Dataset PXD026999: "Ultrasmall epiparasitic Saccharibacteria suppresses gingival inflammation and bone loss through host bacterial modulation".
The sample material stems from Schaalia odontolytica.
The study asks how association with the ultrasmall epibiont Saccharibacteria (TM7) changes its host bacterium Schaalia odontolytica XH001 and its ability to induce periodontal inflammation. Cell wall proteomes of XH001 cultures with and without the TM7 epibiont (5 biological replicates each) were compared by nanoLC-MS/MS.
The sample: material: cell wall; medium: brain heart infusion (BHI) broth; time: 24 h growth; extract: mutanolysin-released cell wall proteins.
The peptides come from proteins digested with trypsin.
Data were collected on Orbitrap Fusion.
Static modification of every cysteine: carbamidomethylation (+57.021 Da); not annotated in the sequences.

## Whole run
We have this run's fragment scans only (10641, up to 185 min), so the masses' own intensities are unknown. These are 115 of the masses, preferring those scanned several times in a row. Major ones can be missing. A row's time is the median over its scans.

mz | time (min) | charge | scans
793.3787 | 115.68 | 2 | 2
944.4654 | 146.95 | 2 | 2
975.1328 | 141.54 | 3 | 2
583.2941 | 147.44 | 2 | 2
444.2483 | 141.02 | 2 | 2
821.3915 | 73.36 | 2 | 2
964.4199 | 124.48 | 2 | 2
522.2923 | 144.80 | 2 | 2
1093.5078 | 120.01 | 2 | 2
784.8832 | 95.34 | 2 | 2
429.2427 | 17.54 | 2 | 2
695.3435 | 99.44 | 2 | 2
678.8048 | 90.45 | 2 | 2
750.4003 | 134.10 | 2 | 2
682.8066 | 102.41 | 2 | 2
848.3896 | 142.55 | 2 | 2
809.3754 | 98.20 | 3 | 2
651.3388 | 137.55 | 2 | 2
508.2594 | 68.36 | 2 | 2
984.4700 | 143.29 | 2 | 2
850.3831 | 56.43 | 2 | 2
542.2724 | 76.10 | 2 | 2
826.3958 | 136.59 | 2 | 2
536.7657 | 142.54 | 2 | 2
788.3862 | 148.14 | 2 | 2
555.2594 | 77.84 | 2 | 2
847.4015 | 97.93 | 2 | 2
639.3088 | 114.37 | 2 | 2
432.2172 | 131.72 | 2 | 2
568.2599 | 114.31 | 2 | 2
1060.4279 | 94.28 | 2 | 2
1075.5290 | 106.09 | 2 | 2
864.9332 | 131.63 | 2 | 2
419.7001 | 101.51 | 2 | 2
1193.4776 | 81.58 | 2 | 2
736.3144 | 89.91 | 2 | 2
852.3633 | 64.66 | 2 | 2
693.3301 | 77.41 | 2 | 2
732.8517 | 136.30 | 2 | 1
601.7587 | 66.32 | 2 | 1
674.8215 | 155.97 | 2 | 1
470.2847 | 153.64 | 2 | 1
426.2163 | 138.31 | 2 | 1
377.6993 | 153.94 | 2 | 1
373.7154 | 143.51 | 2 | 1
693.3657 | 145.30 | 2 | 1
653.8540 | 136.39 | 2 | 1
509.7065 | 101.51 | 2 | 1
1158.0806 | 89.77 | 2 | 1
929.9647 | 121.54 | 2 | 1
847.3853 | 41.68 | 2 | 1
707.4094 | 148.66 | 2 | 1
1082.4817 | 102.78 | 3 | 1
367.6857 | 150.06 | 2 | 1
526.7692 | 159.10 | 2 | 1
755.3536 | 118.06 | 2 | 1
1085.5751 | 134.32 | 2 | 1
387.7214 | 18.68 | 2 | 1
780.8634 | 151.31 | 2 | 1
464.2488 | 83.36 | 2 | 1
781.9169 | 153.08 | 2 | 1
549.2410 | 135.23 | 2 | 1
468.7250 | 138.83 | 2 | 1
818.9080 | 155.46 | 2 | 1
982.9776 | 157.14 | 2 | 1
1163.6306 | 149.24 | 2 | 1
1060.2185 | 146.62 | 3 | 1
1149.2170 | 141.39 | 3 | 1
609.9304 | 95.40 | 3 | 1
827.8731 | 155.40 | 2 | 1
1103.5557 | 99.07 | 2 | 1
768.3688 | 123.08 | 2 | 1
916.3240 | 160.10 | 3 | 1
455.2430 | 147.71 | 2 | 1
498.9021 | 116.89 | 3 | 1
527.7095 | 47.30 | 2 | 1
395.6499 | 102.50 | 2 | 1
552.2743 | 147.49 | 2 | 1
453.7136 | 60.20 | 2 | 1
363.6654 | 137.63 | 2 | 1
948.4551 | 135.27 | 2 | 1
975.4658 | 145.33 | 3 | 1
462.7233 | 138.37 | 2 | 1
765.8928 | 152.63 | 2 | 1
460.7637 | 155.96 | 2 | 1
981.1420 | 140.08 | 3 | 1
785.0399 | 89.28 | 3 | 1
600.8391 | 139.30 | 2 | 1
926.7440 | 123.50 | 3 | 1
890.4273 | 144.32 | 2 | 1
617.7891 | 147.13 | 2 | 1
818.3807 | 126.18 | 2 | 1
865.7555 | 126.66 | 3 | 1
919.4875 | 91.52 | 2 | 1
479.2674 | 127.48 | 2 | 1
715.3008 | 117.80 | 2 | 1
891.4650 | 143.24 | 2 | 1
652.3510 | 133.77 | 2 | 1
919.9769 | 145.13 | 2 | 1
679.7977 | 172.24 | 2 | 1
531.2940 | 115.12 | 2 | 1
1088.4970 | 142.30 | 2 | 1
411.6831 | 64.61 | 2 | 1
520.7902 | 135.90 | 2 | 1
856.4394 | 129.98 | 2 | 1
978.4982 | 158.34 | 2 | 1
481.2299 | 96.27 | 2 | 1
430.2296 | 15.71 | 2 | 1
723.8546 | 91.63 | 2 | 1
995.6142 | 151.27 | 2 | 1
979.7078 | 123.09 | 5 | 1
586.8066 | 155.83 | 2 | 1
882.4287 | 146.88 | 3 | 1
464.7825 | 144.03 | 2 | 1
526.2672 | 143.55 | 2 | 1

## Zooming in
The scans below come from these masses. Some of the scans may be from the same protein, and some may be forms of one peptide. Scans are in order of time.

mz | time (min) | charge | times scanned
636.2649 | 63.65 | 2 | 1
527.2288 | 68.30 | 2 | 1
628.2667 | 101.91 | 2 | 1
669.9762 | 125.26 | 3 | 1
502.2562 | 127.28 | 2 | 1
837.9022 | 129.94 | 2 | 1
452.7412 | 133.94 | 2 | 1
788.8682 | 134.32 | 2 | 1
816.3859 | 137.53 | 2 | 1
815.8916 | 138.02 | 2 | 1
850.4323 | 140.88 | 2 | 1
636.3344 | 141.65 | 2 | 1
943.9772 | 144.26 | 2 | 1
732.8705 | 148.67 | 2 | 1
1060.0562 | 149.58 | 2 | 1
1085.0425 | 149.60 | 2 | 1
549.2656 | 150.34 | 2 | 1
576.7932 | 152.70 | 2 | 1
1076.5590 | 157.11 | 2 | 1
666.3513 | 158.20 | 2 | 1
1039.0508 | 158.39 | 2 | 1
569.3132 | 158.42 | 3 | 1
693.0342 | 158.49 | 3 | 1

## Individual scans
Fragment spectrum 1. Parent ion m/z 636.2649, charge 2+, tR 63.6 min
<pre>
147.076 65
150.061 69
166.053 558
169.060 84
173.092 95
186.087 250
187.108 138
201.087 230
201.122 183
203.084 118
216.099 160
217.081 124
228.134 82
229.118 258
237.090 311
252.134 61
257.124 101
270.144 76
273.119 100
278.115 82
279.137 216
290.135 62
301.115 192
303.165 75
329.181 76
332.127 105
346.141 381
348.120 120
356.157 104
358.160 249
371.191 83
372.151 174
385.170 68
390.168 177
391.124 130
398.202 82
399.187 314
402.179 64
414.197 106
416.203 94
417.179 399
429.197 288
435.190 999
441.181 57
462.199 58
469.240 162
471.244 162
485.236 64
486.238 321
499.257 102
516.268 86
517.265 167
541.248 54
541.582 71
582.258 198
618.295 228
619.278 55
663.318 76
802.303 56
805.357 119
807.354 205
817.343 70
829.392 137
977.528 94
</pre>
Top hit: GQSSNDTFPTAM(+15.99) - 99%
From: Fumarate hydratase class II (fumC, A0A857A616)
Labelled peaks:
- 166.053: y1+
- 169.060: b2-NH3+
- 173.092: y2-CH4SO+
- 186.087: b2+
- 237.090: y2+
- 252.134: internal-PTA-H2O
- 270.144: internal-PTA
- 273.119: b3+
- 371.191: y4-CH4SO+
- 417.179: y4-H2O+
- 435.190: y4+
- 582.258: y5+

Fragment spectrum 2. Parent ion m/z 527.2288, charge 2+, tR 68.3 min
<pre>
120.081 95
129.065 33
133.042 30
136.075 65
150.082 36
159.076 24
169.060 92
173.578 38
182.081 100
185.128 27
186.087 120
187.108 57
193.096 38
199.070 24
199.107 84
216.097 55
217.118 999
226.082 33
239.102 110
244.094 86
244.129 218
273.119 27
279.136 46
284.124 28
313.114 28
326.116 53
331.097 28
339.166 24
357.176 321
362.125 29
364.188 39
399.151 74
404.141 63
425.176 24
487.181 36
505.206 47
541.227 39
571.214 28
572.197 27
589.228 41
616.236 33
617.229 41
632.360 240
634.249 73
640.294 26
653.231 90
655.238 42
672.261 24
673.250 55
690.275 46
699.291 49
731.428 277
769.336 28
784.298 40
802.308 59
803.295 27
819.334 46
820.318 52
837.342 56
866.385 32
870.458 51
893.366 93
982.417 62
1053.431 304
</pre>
Compared with scan 1, the neutral mass is about 218.07 Da lighter. Recurring here: that scan's b2+ and b3+. Moved by the same mass: that scan's y4+ to 217.118 (y2+ here), y5+ to 364.188 (y3+ here).
Top hit: GQSSNDTFPT - 98%
From: Fumarate hydratase class II (fumC, A0A857A616)
Labelled peaks:
- 120.081: imm. F
- 169.060: b2-NH3+
- 186.087: b2+
- 199.107: y2-H2O+
- 217.118: y2+
- 273.119: b3+
- 364.188: y3+
- 404.141: internal-SSND
- 571.214: b6-H2O+
- 572.197: b6-NH3+
- 589.228: b6+
- 672.261: b7-H2O+
- 673.250: b7-NH3+
- 690.275: b7+
- 819.334: b8-H2O+
- 820.318: b8-NH3+
- 837.342: b8+

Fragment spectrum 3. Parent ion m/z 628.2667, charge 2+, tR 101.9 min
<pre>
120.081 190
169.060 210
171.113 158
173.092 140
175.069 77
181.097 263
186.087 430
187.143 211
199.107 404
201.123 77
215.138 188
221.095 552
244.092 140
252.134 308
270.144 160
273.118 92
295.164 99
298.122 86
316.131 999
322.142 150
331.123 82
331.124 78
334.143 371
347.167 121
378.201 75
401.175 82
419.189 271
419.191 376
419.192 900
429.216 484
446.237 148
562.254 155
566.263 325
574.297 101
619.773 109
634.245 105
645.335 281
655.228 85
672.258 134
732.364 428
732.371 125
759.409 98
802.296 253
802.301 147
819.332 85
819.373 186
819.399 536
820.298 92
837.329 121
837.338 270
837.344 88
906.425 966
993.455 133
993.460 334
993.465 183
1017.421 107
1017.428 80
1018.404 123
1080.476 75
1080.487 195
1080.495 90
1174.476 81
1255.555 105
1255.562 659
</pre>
Compared with scan 1, this peptide measures about 16.00 Da lighter. The peaks in common include scan 1's b2+ and b3+. Shifted by that mass: scan 1's y2+ to 221.095, y4+ to 419.192, y5+ to 566.263.
Top hit: GQSSNDTFPTAM - 99%
From: Fumarate hydratase class II (fumC, A0A857A616)
Labelled peaks:
- 120.081: imm. F
- 169.060: b2-NH3+
- 186.087: b2+
- 221.095: y2+
- 252.134: internal-PTA-H2O
- 270.144: internal-PTA
- 273.118: b3+
- 322.142: y3+
- 331.124: internal-NDT
- 419.192: y4+
- 566.263: y5+
- 672.258: b7-H2O+
- 819.332: b8-H2O+
- 837.338: b8+
- 1017.428: b10-H2O+
- 1018.404: b10-NH3+

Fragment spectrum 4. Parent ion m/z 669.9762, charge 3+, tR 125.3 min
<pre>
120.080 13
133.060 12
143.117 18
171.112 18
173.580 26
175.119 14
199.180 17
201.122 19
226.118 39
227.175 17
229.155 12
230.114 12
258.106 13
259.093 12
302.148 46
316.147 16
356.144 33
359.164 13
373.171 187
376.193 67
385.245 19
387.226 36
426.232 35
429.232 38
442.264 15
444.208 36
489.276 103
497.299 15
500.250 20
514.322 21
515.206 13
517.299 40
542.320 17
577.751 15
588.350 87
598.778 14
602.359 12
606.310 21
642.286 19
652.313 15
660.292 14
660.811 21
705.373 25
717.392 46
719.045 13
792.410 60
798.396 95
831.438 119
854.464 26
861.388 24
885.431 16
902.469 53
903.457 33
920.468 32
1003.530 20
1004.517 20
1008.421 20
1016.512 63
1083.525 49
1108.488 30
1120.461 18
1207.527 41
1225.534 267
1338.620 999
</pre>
Top hit: QTGSGTQSNMNANEVISNR - 99%
From: Fumarate hydratase class II (fumC, A0A857A616)
Labelled peaks:
- 175.119: y1+
- 230.114: b2+
- 359.164: y3-NH3+
- 376.193: y3+
- 429.232: internal-EVIS
- 489.276: y4+
- 500.250: y9-NH3++
- 515.206: b6-NH3+
- 588.350: y5+
- 642.286: b7-H2O+
- 660.292: b7+
- 717.392: y6+
- 831.438: y7+
- 861.388: y16++
- 885.431: y8-NH3+
- 902.469: y8+
- 1016.512: y9+

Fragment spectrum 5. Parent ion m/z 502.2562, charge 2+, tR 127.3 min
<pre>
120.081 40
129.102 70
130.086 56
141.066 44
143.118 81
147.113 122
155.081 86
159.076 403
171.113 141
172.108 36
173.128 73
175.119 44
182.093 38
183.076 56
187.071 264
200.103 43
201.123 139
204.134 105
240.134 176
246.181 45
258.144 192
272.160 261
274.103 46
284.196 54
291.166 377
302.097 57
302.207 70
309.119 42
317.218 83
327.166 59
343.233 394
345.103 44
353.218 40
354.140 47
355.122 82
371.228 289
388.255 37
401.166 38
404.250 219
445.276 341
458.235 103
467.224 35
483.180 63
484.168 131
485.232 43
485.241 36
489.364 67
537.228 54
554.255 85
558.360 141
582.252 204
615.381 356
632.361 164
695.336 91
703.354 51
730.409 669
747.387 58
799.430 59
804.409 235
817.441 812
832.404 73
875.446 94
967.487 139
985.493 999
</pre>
Top hit: QAGDEVISGK - 99%
From: Fumarate hydratase class II (fumC, A0A857A616)
Labelled peaks:
- 129.102: y1-H2O+
- 130.086: y1-NH3+
- 147.113: y1+
- 172.108: a2+
- 182.093: b2-H2O+
- 183.076: b2-NH3+
- 200.103: b2+
- 204.134: y2+
- 240.134: internal-ISG-H2O
- 258.144: internal-ISG
- 291.166: y3+
- 302.097: internal-GDE
- 354.140: b4-H2O+
- 355.122: b4-NH3+
- 401.166: internal-GDEV
- 404.250: y4+
- 483.180: b5-H2O+
- 484.168: b5-NH3+
- 582.252: b6-H2O+
- 632.361: y6+
- 695.336: b7-H2O+
- 747.387: y7+
- 804.409: y8+
- 875.446: y9+

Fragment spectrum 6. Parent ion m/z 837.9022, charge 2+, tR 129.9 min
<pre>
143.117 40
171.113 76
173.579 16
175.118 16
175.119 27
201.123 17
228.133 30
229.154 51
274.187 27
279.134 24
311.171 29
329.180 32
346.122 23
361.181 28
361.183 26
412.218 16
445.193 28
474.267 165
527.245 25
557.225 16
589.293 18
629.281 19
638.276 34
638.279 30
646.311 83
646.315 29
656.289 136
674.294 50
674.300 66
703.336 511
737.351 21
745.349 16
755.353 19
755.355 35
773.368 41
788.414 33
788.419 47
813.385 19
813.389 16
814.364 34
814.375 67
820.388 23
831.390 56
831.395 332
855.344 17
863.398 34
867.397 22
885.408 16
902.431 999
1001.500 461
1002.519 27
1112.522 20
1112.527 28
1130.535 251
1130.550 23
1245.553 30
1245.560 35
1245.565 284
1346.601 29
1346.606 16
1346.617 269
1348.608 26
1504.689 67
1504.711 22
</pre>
Top hit: VAGTTDEVAQGGDLGER - 99%
From: ABC transporter (APY09_06760, A0A0V8RT26)
Labelled peaks:
- 143.117: a2+
- 171.113: b2+
- 175.119: y1+
- 228.133: b3+
- 311.171: b4-H2O+
- 329.180: b4+
- 346.122: internal-TDE
- 361.183: y3+
- 412.218: b5-H2O+
- 445.193: internal-TDEV
- 474.267: y4+
- 527.245: b6-H2O+
- 589.293: y5+
- 646.315: y6+
- 656.289: b7-H2O+
- 674.300: b7+
- 703.336: y7+
- 755.355: b8-H2O+
- 773.368: b8+
- 813.385: y8-H2O+
- 814.364: y8-NH3+
- 831.395: y8+
- 885.408: y9-NH3+
- 902.431: y9+
- 1001.500: y10+
- 1112.527: y11-H2O+
- 1130.550: y11+
- 1245.565: y12+
- 1346.617: y13+
- 1504.689: y15+

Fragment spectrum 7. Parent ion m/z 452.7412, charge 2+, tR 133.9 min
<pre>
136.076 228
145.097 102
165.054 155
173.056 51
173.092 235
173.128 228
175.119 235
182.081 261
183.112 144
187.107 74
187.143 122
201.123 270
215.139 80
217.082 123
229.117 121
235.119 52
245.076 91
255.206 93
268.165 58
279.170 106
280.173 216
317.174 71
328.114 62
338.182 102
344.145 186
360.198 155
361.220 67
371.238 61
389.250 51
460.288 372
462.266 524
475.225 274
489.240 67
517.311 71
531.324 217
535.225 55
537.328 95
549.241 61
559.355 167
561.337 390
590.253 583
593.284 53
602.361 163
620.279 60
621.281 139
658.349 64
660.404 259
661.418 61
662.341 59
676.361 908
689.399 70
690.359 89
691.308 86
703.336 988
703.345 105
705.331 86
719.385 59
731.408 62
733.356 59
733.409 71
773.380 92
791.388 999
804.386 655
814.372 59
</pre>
Top hit: LDDVTVSR - 99%
From: FHA domain-containing protein (APY09_07820, A0A0V8RR71)
Labelled peaks:
- 175.119: y1+
- 201.123: a2+
- 229.117: b2+
- 344.145: b3+
- 361.220: y3+
- 462.266: y4+
- 561.337: y5+
- 658.349: y6-H2O+
- 676.361: y6+
- 773.380: y7-H2O+
- 791.388: y7+

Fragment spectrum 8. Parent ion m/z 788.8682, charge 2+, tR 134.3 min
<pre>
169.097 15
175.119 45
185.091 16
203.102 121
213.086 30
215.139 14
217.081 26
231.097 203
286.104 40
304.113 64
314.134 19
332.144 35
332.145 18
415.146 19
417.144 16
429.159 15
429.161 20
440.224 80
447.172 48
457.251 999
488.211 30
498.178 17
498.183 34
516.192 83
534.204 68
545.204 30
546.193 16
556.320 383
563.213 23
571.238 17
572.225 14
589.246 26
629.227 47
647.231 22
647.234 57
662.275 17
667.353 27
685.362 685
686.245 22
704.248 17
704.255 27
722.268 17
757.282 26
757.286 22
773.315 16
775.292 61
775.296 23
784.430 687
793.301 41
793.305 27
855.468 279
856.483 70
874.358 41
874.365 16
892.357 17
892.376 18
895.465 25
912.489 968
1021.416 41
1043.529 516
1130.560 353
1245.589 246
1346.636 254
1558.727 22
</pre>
Top hit: TETDSMGAVEVPANR - 99%
From: Fumarate hydratase class II (fumC, A0A857A616)
Labelled peaks:
- 169.097: internal-PA
- 175.119: y1+
- 203.102: a2+
- 213.086: b2-H2O+
- 217.081: internal-TD
- 231.097: b2+
- 286.104: internal-TDS-H2O
- 304.113: internal-TDS
- 314.134: b3-H2O+
- 332.145: b3+
- 429.161: b4-H2O+
- 440.224: y4-NH3+
- 447.172: b4+
- 457.251: y4+
- 516.192: b5-H2O+
- 534.204: b5+
- 556.320: y5+
- 647.234: b6-H2O+
- 667.353: y6-H2O+
- 685.362: y6+
- 704.255: b7-H2O+
- 722.268: b7+
- 775.292: b8-H2O+
- 784.430: y7+
- 793.305: b8+
- 855.468: y8+
- 874.358: b9-H2O+
- 892.376: b9+
- 895.465: y9-NH3+
- 912.489: y9+
- 1021.416: b10+
- 1043.529: y10+
- 1130.560: y11+
- 1245.589: y12+
- 1346.636: y13+

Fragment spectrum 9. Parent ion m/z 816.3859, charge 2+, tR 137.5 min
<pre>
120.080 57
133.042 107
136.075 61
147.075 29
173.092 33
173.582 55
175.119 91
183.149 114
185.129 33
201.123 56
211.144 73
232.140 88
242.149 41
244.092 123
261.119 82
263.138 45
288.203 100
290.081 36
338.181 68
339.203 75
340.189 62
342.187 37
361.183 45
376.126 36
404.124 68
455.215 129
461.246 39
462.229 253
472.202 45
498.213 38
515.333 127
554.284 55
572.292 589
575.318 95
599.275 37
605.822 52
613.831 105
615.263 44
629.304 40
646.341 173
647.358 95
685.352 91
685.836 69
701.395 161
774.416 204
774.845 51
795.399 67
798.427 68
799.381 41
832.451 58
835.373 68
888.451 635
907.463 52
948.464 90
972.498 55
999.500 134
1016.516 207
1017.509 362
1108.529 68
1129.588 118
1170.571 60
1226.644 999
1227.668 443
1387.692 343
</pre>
Top hit: GGECPLQNQALTEGR picked at isotope +2 - 99%
From: NADH-quinone oxidoreductase subunit G (APY09_04550, A0A0V8RZV6)
Labelled peaks:
- 133.042: imm. C(cam)
- 175.119: y1+
- 183.149: internal-PL-CO
- 185.129: internal-AL
- 211.144: internal-PL
- 232.140: y2+
- 242.149: internal-LQ
- 244.092: b3+
- 290.081: internal-EC
- 339.203: internal-PLQ
- 361.183: y3+
- 376.126: a4+
- 404.124: b4+
- 462.229: y4+
- 575.318: y5+
- 613.831: y11++
- 646.341: y6+
- 774.416: y7+
- 888.451: y8+
- 999.500: y9-NH3+
- 1016.516: y9+
- 1129.588: y10+
- 1226.644: y11+

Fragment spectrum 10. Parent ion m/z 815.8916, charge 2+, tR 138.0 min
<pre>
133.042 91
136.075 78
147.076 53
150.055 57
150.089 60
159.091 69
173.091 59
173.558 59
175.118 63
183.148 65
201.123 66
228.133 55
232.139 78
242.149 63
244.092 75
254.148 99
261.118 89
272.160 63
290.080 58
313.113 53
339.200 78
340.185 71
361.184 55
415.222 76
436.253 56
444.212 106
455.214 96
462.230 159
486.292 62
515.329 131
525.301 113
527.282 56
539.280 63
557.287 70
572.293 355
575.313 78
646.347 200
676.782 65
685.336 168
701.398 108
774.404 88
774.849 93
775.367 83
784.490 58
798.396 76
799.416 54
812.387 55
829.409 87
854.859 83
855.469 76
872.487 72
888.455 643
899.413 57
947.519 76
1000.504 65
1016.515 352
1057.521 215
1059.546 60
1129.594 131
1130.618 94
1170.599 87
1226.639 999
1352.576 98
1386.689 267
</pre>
Top hit: GGECPLQNQALTEGR picked at isotope +1 - 99%
From: NADH-quinone oxidoreductase subunit G (APY09_04550, A0A0V8RZV6)
Labelled peaks:
- 133.042: imm. C(cam)
- 175.118: y1+
- 232.139: y2+
- 242.149: internal-LQ
- 244.092: b3+
- 290.080: internal-EC
- 339.200: internal-PLQ
- 361.184: y3+
- 444.212: y4-H2O+
- 462.230: y4+
- 575.313: y5+
- 646.347: y6+
- 685.336: y12-NH3++
- 774.404: y7+
- 888.455: y8+
- 1016.515: y9+
- 1129.594: y10+
- 1226.639: y11+
- 1386.689: y12+

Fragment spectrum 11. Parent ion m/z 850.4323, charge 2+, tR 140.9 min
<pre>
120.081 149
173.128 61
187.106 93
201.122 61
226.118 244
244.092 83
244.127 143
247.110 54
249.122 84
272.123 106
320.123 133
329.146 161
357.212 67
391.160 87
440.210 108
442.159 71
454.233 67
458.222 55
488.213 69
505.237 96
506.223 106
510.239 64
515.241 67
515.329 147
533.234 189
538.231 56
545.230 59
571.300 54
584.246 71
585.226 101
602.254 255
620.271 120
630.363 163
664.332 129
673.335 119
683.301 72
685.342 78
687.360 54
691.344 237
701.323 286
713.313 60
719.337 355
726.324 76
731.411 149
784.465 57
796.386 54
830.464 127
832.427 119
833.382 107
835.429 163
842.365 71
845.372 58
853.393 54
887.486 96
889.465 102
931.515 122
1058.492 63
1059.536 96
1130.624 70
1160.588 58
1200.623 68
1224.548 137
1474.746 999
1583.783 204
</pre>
Top hit: PQPSCAQTVTPGMVVK - 85%
From: NADH-quinone oxidoreductase subunit G (APY09_04550, A0A0V8RZV6)
Labelled peaks:
- 226.118: b2+
- 630.363: y6+
- 731.411: y7+
- 830.464: y8+
- 931.515: y9+
- 1130.624: y11+
- 1224.548: b12+
- 1474.746: y14+

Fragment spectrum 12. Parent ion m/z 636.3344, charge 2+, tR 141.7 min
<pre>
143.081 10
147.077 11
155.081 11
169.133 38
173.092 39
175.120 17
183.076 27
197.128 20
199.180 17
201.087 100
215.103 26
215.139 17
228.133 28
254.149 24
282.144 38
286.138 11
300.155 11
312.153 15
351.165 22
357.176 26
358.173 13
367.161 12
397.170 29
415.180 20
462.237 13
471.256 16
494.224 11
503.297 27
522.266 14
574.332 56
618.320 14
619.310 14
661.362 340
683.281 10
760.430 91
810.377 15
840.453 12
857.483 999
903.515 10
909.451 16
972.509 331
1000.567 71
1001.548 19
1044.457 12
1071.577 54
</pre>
Top hit: EAVDPVSATNIR - 99%
From: ABC transporter (APY09_06760, A0A0V8RT26)
Labelled peaks:
- 169.133: internal-PV-CO
- 173.092: a2+
- 175.120: y1+
- 183.076: b2-H2O+
- 197.128: internal-PV
- 201.087: b2+
- 215.103: internal-VD
- 228.133: internal-NI
- 282.144: b3-H2O+
- 286.138: internal-AVD
- 300.155: b3+
- 312.153: internal-VDP
- 397.170: b4-H2O+
- 415.180: b4+
- 494.224: b5-H2O+
- 503.297: y4+
- 574.332: y5+
- 661.362: y6+
- 760.430: y7+
- 840.453: y8-NH3+
- 857.483: y8+
- 972.509: y9+
- 1071.577: y10+

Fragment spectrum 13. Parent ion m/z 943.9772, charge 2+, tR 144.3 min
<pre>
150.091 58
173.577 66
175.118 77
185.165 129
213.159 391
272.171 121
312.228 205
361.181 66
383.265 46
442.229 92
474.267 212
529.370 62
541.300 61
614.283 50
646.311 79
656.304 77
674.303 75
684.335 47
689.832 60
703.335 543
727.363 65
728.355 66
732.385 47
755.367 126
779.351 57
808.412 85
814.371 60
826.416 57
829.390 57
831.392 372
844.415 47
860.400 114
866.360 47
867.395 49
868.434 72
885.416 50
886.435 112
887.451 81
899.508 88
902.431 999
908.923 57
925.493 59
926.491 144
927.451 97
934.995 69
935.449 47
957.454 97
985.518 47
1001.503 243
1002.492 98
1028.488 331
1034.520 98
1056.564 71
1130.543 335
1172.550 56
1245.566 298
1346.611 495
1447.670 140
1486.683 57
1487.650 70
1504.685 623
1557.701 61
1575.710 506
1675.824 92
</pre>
Relative to scan 6, this peptide measures about 212.15 Da heavier. The peaks in common include scan 6's y7+, y8+, y9+, y10+, y11+, y12+, y13+ and y15+. Moved by the same mass: scan 6's b2+ to 383.265 (b4+ here), b8+ to 985.518 (b10+ here).
Top hit: VLVAGTTDEVAQGGDLGER - 99%
From: ABC transporter (APY09_06760, A0A0V8RT26)
Labelled peaks:
- 175.118: y1+
- 185.165: a2+
- 213.159: b2+
- 312.228: b3+
- 361.181: y3+
- 383.265: b4+
- 474.267: y4+
- 614.283: y12-H2O++
- 646.311: y6+
- 703.335: y7+
- 779.351: y16-H2O++
- 814.371: y8-NH3+
- 829.390: y17-NH3++
- 831.392: y8+
- 868.434: b9-H2O+
- 902.431: y9+
- 985.518: b10+
- 1001.503: y10+
- 1056.564: b11+
- 1130.543: y11+
- 1245.566: y12+
- 1346.611: y13+
- 1447.670: y14+
- 1486.683: y15-H2O+
- 1487.650: y15-NH3+
- 1504.685: y15+
- 1557.701: y16-H2O+
- 1575.710: y16+

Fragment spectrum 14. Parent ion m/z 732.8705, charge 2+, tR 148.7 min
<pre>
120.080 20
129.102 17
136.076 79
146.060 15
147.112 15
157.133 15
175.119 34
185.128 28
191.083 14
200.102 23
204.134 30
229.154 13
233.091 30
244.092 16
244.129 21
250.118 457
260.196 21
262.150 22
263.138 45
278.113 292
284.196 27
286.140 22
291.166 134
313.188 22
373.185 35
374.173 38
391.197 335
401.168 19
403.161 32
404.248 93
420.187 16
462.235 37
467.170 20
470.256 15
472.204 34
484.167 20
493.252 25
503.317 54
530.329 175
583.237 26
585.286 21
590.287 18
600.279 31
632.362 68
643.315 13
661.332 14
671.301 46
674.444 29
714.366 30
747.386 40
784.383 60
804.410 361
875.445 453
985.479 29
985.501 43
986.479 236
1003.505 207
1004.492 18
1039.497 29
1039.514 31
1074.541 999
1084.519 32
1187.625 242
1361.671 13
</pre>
Relative to scan 5, the neutral mass is about 461.23 Da heavier. The peaks in common include that scan's y1+, y2+, y3+, y4+, y6+, y7+, y8+ and y9+. Moved by the same mass: scan 5's b2+ to 661.332 (b6+ here).
Top hit: NYIAQAGDEVISGK - 99%
From: Fumarate hydratase class II (fumC, A0A857A616)
Labelled peaks:
- 129.102: y1-H2O+
- 136.076: imm. Y
- 147.112: y1+
- 157.133: internal-IA-CO
- 185.128: internal-IA
- 200.102: internal-AQ
- 204.134: y2+
- 244.092: internal-AGD
- 250.118: a2+
- 278.113: b2+
- 291.166: y3+
- 313.188: internal-IAQ
- 373.185: b3-H2O+
- 374.173: b3-NH3+
- 391.197: b3+
- 401.168: internal-GDEV
- 404.248: y4+
- 462.235: b4+
- 493.252: y10-H2O++
- 503.317: y5+
- 590.287: b5+
- 632.362: y6+
- 643.315: b6-H2O+
- 661.332: b6+
- 747.386: y7+
- 804.410: y8+
- 875.445: y9+
- 985.501: y10-H2O+
- 986.479: y10-NH3+
- 1003.505: y10+
- 1074.541: y11+
- 1187.625: y12+

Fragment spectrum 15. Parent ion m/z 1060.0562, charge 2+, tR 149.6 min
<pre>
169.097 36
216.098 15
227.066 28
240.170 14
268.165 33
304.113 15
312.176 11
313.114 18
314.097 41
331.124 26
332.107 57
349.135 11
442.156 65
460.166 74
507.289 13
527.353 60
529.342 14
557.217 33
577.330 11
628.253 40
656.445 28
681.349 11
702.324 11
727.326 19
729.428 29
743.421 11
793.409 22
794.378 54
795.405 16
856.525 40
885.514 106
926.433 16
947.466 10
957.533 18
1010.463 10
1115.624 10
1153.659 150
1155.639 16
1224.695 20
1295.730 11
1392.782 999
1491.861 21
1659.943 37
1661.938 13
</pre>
Top hit: (+42.01)-SDSQPAVPAAPVGEDIALAIR - 99%
From: ABC transporter (APY09_06760, A0A0V8RT26)
Labelled peaks:
- 169.097: internal-PA
- 216.098: internal-SQ
- 227.066: b2-H2O+
- 268.165: internal-PAV
- 304.113: a3+
- 313.114: internal-DSQ-H2O
- 314.097: b3-H2O+
- 331.124: internal-DSQ
- 332.107: b3+
- 442.156: b4-H2O+
- 460.166: b4+
- 507.289: internal-PAVPAA
- 557.217: b5+
- 577.330: y11++
- 628.253: b6+
- 656.445: y6+
- 727.326: b7+
- 957.533: y9+
- 1153.659: y11+
- 1224.695: y12+
- 1295.730: y13+
- 1392.782: y14+
- 1491.861: y15+
- 1659.943: y17+

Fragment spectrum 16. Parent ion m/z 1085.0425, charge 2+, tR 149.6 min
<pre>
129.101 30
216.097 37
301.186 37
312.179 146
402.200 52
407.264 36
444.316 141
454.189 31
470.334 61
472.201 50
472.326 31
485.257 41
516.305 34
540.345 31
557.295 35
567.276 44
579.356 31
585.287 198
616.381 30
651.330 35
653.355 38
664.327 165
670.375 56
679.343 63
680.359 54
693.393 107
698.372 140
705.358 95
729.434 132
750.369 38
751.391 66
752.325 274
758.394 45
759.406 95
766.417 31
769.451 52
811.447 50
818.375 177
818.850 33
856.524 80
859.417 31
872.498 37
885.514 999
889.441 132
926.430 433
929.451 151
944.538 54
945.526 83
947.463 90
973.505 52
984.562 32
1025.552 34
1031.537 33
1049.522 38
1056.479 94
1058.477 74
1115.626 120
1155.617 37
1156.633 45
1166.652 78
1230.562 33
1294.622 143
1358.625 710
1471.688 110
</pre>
Top hit: DGIGELIIPENEPGSSIM(+15.99)PGK - 85%
From: Fumarate hydratase class II (fumC, A0A857A616) (or a close relative)
Labelled peaks:
- 129.101: y1-H2O+
- 301.186: y3+
- 454.189: b5-H2O+
- 472.201: b5+
- 557.295: a6+
- 567.276: b6-H2O+
- 585.287: b6+
- 670.375: a7+
- 680.359: b7-H2O+
- 698.372: b7+
- 811.447: b8+
- 889.441: y9+
- 1294.622: y13-CH4SO+
- 1358.625: y13+
- 1471.688: y14+

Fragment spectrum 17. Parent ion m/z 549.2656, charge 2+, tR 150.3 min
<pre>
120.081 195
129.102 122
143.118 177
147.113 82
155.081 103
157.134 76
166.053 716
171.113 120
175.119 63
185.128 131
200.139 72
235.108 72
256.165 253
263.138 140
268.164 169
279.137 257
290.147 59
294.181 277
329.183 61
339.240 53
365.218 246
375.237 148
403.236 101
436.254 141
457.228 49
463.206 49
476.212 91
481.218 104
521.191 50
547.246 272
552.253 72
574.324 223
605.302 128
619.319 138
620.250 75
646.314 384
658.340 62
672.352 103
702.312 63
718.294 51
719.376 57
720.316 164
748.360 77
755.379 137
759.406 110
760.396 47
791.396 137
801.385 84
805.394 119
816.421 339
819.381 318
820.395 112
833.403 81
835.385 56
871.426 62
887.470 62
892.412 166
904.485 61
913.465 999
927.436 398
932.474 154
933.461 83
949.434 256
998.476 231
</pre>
Top hit: AKEFEDVIM(+15.99) - 99%
From: Fumarate hydratase class II (fumC, A0A857A616)
Labelled peaks:
- 120.081: imm. F
- 166.053: y1+
- 200.139: b2+
- 279.137: y2+
- 329.183: b3+
- 457.228: internal-EDVI
- 521.191: internal-EFED
- 605.302: b5+
- 702.312: b6-H2O+
- 720.316: b6+
- 791.396: a7+
- 801.385: b7-H2O+
- 819.381: b7+
- 932.474: b8+

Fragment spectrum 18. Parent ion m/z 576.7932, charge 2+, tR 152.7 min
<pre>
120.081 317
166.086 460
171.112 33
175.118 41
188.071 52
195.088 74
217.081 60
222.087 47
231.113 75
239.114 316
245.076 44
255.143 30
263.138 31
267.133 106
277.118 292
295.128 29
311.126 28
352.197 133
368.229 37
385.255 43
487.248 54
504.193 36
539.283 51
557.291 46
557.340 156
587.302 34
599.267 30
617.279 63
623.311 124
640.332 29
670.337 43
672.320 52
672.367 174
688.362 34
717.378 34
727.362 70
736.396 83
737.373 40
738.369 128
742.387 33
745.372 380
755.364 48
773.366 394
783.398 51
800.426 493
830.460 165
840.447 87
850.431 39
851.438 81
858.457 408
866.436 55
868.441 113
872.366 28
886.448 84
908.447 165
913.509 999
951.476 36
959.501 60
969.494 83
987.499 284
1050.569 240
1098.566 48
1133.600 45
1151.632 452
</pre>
Top hit: KISEETGIEF - 99%
From: Fumarate hydratase class II (fumC, A0A857A616)
Labelled peaks:
- 120.081: imm. F
- 166.086: y1+
- 277.118: y2-H2O+
- 295.128: y2+
- 587.302: b5+
- 670.337: b6-H2O+
- 717.378: a7+
- 727.362: b7-H2O+
- 745.372: b7+
- 830.460: a8+
- 840.447: b8-H2O+
- 858.457: b8+
- 959.501: a9+
- 969.494: b9-H2O+
- 987.499: b9+

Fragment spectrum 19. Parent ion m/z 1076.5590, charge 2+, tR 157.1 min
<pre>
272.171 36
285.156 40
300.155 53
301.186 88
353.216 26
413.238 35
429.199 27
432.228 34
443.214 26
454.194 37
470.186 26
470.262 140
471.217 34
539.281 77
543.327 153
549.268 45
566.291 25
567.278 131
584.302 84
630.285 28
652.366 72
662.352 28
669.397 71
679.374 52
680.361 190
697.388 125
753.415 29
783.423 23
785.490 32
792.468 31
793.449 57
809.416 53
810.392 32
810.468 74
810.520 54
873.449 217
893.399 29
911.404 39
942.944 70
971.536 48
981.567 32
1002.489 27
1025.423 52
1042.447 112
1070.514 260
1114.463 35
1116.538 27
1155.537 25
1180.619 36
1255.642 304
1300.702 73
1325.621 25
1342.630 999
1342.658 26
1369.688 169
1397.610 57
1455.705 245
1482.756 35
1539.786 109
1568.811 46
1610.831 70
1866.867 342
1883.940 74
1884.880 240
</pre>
Top hit: NGIGELIIPENEPGSSIMPGK - 90%
From: Fumarate hydratase class II (fumC, A0A857A616)
Labelled peaks:
- 285.156: b3+
- 300.155: internal-IGE
- 301.186: y3+
- 413.238: internal-IGEL
- 432.228: y4+
- 454.194: b5-NH3+
- 470.186: internal-PENE
- 471.217: b5+
- 566.291: b6-H2O+
- 567.278: b6-NH3+
- 584.302: b6+
- 669.397: a7+
- 679.374: b7-H2O+
- 680.361: b7-NH3+
- 697.388: b7+
- 792.468: b8-H2O+
- 793.449: b8-NH3+
- 810.468: b8+
- 873.449: y9+
- 1002.489: y10+
- 1116.538: y11+
- 1325.621: y13-NH3+
- 1342.630: y13+
- 1455.705: y14+
- 1568.811: y15+

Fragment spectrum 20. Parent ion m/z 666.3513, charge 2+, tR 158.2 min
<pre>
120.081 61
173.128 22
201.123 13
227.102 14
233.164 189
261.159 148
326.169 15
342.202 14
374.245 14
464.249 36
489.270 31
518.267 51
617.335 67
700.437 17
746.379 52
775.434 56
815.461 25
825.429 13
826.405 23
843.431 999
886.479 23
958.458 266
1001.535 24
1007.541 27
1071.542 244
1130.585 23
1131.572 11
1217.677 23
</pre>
Top hit: FLLDPEVTNAGR - 99%
From: FHA domain-containing protein (APY09_07820, A0A0V8RR71)
Labelled peaks:
- 120.081: imm. F
- 173.128: internal-VT-CO
- 201.123: internal-VT
- 227.102: internal-PE
- 233.164: a2+
- 261.159: b2+
- 326.169: internal-LDP
- 342.202: internal-LLD
- 374.245: b3+
- 489.270: b4+
- 518.267: y5+
- 617.335: y6+
- 746.379: y7+
- 826.405: y8-NH3+
- 843.431: y8+
- 958.458: y9+
- 1071.542: y10+

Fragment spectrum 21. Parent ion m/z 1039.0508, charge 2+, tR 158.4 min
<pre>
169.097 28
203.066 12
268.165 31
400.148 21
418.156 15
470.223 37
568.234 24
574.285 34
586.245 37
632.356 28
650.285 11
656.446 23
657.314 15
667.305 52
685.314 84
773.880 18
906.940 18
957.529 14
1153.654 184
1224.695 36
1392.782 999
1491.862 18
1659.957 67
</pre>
Against scan 15, this peptide measures about 42.01 Da lighter. Shared peaks include scan 15's y6+, y9+, y11+, y12+, y14+ and y15+. Moved by the same mass: scan 15's b4+ to 418.156, b6+ to 586.245, b7+ to 685.314.
Top hit: SDSQPAVPAAPVGEDIALAIR - 90%
From: ABC transporter (APY09_06760, A0A0V8RT26)
Labelled peaks:
- 169.097: internal-PA
- 203.066: b2+
- 268.165: internal-PAV
- 400.148: b4-H2O+
- 418.156: b4+
- 568.234: b6-H2O+
- 586.245: b6+
- 656.446: y6+
- 667.305: b7-H2O+
- 685.314: b7+
- 957.529: y9+
- 1153.654: y11+
- 1224.695: y12+
- 1392.782: y14+
- 1491.862: y15+

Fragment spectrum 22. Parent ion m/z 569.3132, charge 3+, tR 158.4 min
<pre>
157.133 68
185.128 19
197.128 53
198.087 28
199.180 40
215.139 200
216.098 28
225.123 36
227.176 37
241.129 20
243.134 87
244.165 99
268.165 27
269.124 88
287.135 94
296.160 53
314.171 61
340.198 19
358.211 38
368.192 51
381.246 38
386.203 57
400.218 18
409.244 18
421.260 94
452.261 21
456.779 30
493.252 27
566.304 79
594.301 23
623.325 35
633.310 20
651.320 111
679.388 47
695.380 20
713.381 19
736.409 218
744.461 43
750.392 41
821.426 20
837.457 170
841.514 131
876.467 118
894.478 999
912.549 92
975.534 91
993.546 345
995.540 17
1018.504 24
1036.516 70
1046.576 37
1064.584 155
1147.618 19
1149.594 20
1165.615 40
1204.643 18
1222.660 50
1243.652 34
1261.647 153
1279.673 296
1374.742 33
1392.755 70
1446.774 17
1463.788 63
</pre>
Top hit: ELAIGGTAVGTGLNAHPK - 99%
From: Fumarate hydratase class II (fumC, A0A857A616)
Labelled peaks:
- 157.133: internal-LA-CO
- 185.128: internal-LA
- 198.087: internal-GGT-H2O
- 215.139: a2+
- 216.098: internal-GGT
- 225.123: b2-H2O+
- 243.134: b2+
- 244.165: y2+
- 287.135: internal-GGTA
- 296.160: b3-H2O+
- 314.171: b3+
- 340.198: y6++
- 386.203: internal-TGLN
- 409.244: b4-H2O+
- 452.261: y4+
- 566.304: y5+
- 679.388: y6+
- 713.381: b8+
- 736.409: y7+
- 837.457: y8+
- 876.467: y9-H2O+
- 894.478: y9+
- 975.534: y10-H2O+
- 993.546: y10+
- 1046.576: y11-H2O+
- 1064.584: y11+
- 1147.618: y12-H2O+
- 1204.643: y13-H2O+
- 1222.660: y13+
- 1279.673: y14+
- 1374.742: y15-H2O+
- 1392.755: y15+
- 1446.774: y16-NH3+
- 1463.788: y16+

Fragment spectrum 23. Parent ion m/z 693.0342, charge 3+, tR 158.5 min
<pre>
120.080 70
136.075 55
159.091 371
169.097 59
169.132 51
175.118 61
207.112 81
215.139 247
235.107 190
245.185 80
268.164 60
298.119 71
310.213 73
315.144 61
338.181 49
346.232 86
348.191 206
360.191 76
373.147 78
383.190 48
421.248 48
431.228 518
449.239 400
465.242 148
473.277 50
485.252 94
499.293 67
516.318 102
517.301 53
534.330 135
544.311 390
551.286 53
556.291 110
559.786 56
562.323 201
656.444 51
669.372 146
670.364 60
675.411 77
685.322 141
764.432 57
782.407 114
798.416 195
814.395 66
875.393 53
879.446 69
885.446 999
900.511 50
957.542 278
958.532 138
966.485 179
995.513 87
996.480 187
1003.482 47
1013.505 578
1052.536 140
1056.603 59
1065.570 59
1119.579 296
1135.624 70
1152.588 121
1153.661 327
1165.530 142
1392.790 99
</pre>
The same neutral mass as scan 21, in a different charge state and at about the same time. The peaks in common include that scan's b7+, y6+, y9+, y11+ and y14+.
Top hit: SDSQPAVPAAPVGEDIALAIR - 80%
From: ABC transporter (APY09_06760, A0A0V8RT26), if the peptide is right
Labelled peaks:
- 175.118: y1+
- 656.444: y6+
- 685.322: b7+
- 900.511: y8+
- 957.542: y9+
- 1003.482: b11-H2O+
- 1056.603: y10+
- 1153.661: y11+
- 1392.790: y14+

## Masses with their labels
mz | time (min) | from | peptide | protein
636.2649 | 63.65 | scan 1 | GQSSNDTFPTAM(+15.99) | fumC
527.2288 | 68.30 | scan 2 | GQSSNDTFPT | fumC
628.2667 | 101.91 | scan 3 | GQSSNDTFPTAM | fumC
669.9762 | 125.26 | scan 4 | QTGSGTQSNMNANEVISNR | fumC
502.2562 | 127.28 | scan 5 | QAGDEVISGK | fumC
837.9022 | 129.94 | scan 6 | VAGTTDEVAQGGDLGER | ABC transporter (A0A0V8RT26)
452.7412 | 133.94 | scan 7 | LDDVTVSR | FHA domain-containing protein (A0A0V8RR71)
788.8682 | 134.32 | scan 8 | TETDSMGAVEVPANR | fumC
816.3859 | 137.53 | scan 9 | GGECPLQNQALTEGR picked at isotope +2 | NADH-quinone oxidoreductase subunit G (A0A0V8RZV6)
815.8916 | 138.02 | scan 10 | GGECPLQNQALTEGR picked at isotope +1 | NADH-quinone oxidoreductase subunit G (A0A0V8RZV6)
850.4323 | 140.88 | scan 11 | PQPSCAQTVTPGMVVK | NADH-quinone oxidoreductase subunit G (A0A0V8RZV6)
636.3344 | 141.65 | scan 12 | EAVDPVSATNIR | ABC transporter (A0A0V8RT26)
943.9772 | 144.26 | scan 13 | VLVAGTTDEVAQGGDLGER | ABC transporter (A0A0V8RT26)
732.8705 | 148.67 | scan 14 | NYIAQAGDEVISGK | fumC
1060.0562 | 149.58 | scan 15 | (+42.01)-SDSQPAVPAAPVGEDIALAIR | ABC transporter (A0A0V8RT26)
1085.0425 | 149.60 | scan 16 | DGIGELIIPENEPGSSIM(+15.99)PGK | fumC (or a close relative)
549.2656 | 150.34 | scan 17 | AKEFEDVIM(+15.99) | fumC
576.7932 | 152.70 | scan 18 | KISEETGIEF | fumC
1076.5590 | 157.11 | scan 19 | NGIGELIIPENEPGSSIMPGK | fumC
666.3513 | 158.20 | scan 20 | FLLDPEVTNAGR | FHA domain-containing protein (A0A0V8RR71)
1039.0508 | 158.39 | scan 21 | SDSQPAVPAAPVGEDIALAIR | ABC transporter (A0A0V8RT26)
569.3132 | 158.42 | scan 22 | ELAIGGTAVGTGLNAHPK | fumC
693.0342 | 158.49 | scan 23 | SDSQPAVPAAPVGEDIALAIR (uncertain) | ABC transporter (A0A0V8RT26), if the peptide is right

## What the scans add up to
- Scans 1, 2, 3, 4, 5, 8, 14, 16, 17, 18, 19 and 22: 11 peptides of Fumarate hydratase class II (fumC, A0A857A616). These scans cover residues 7-21, 74-87, 98-116, 140-151, 177-185, 226-243, 251-260 and 306-326 of its 469 residues. 1 of the peptides could also come from a close relative.
- Scans 6, 12, 13, 15 and 21: 4 peptides of ABC transporter (APY09_06760, A0A0V8RT26). These scans cover residues 2-22, 178-189 and 227-245 of its 264 residues. Scan 23 may belong here too.
- Scans 7 and 20: 2 peptides of FHA domain-containing protein (APY09_07820, A0A0V8RR71). These scans cover residues 61-72 and 80-87 of its 144 residues.
- Scans 9, 10 and 11: 2 peptides of NADH-quinone oxidoreductase subunit G (APY09_04550, A0A0V8RZV6). These scans cover residues 74-89 and 122-136 of its 853 residues.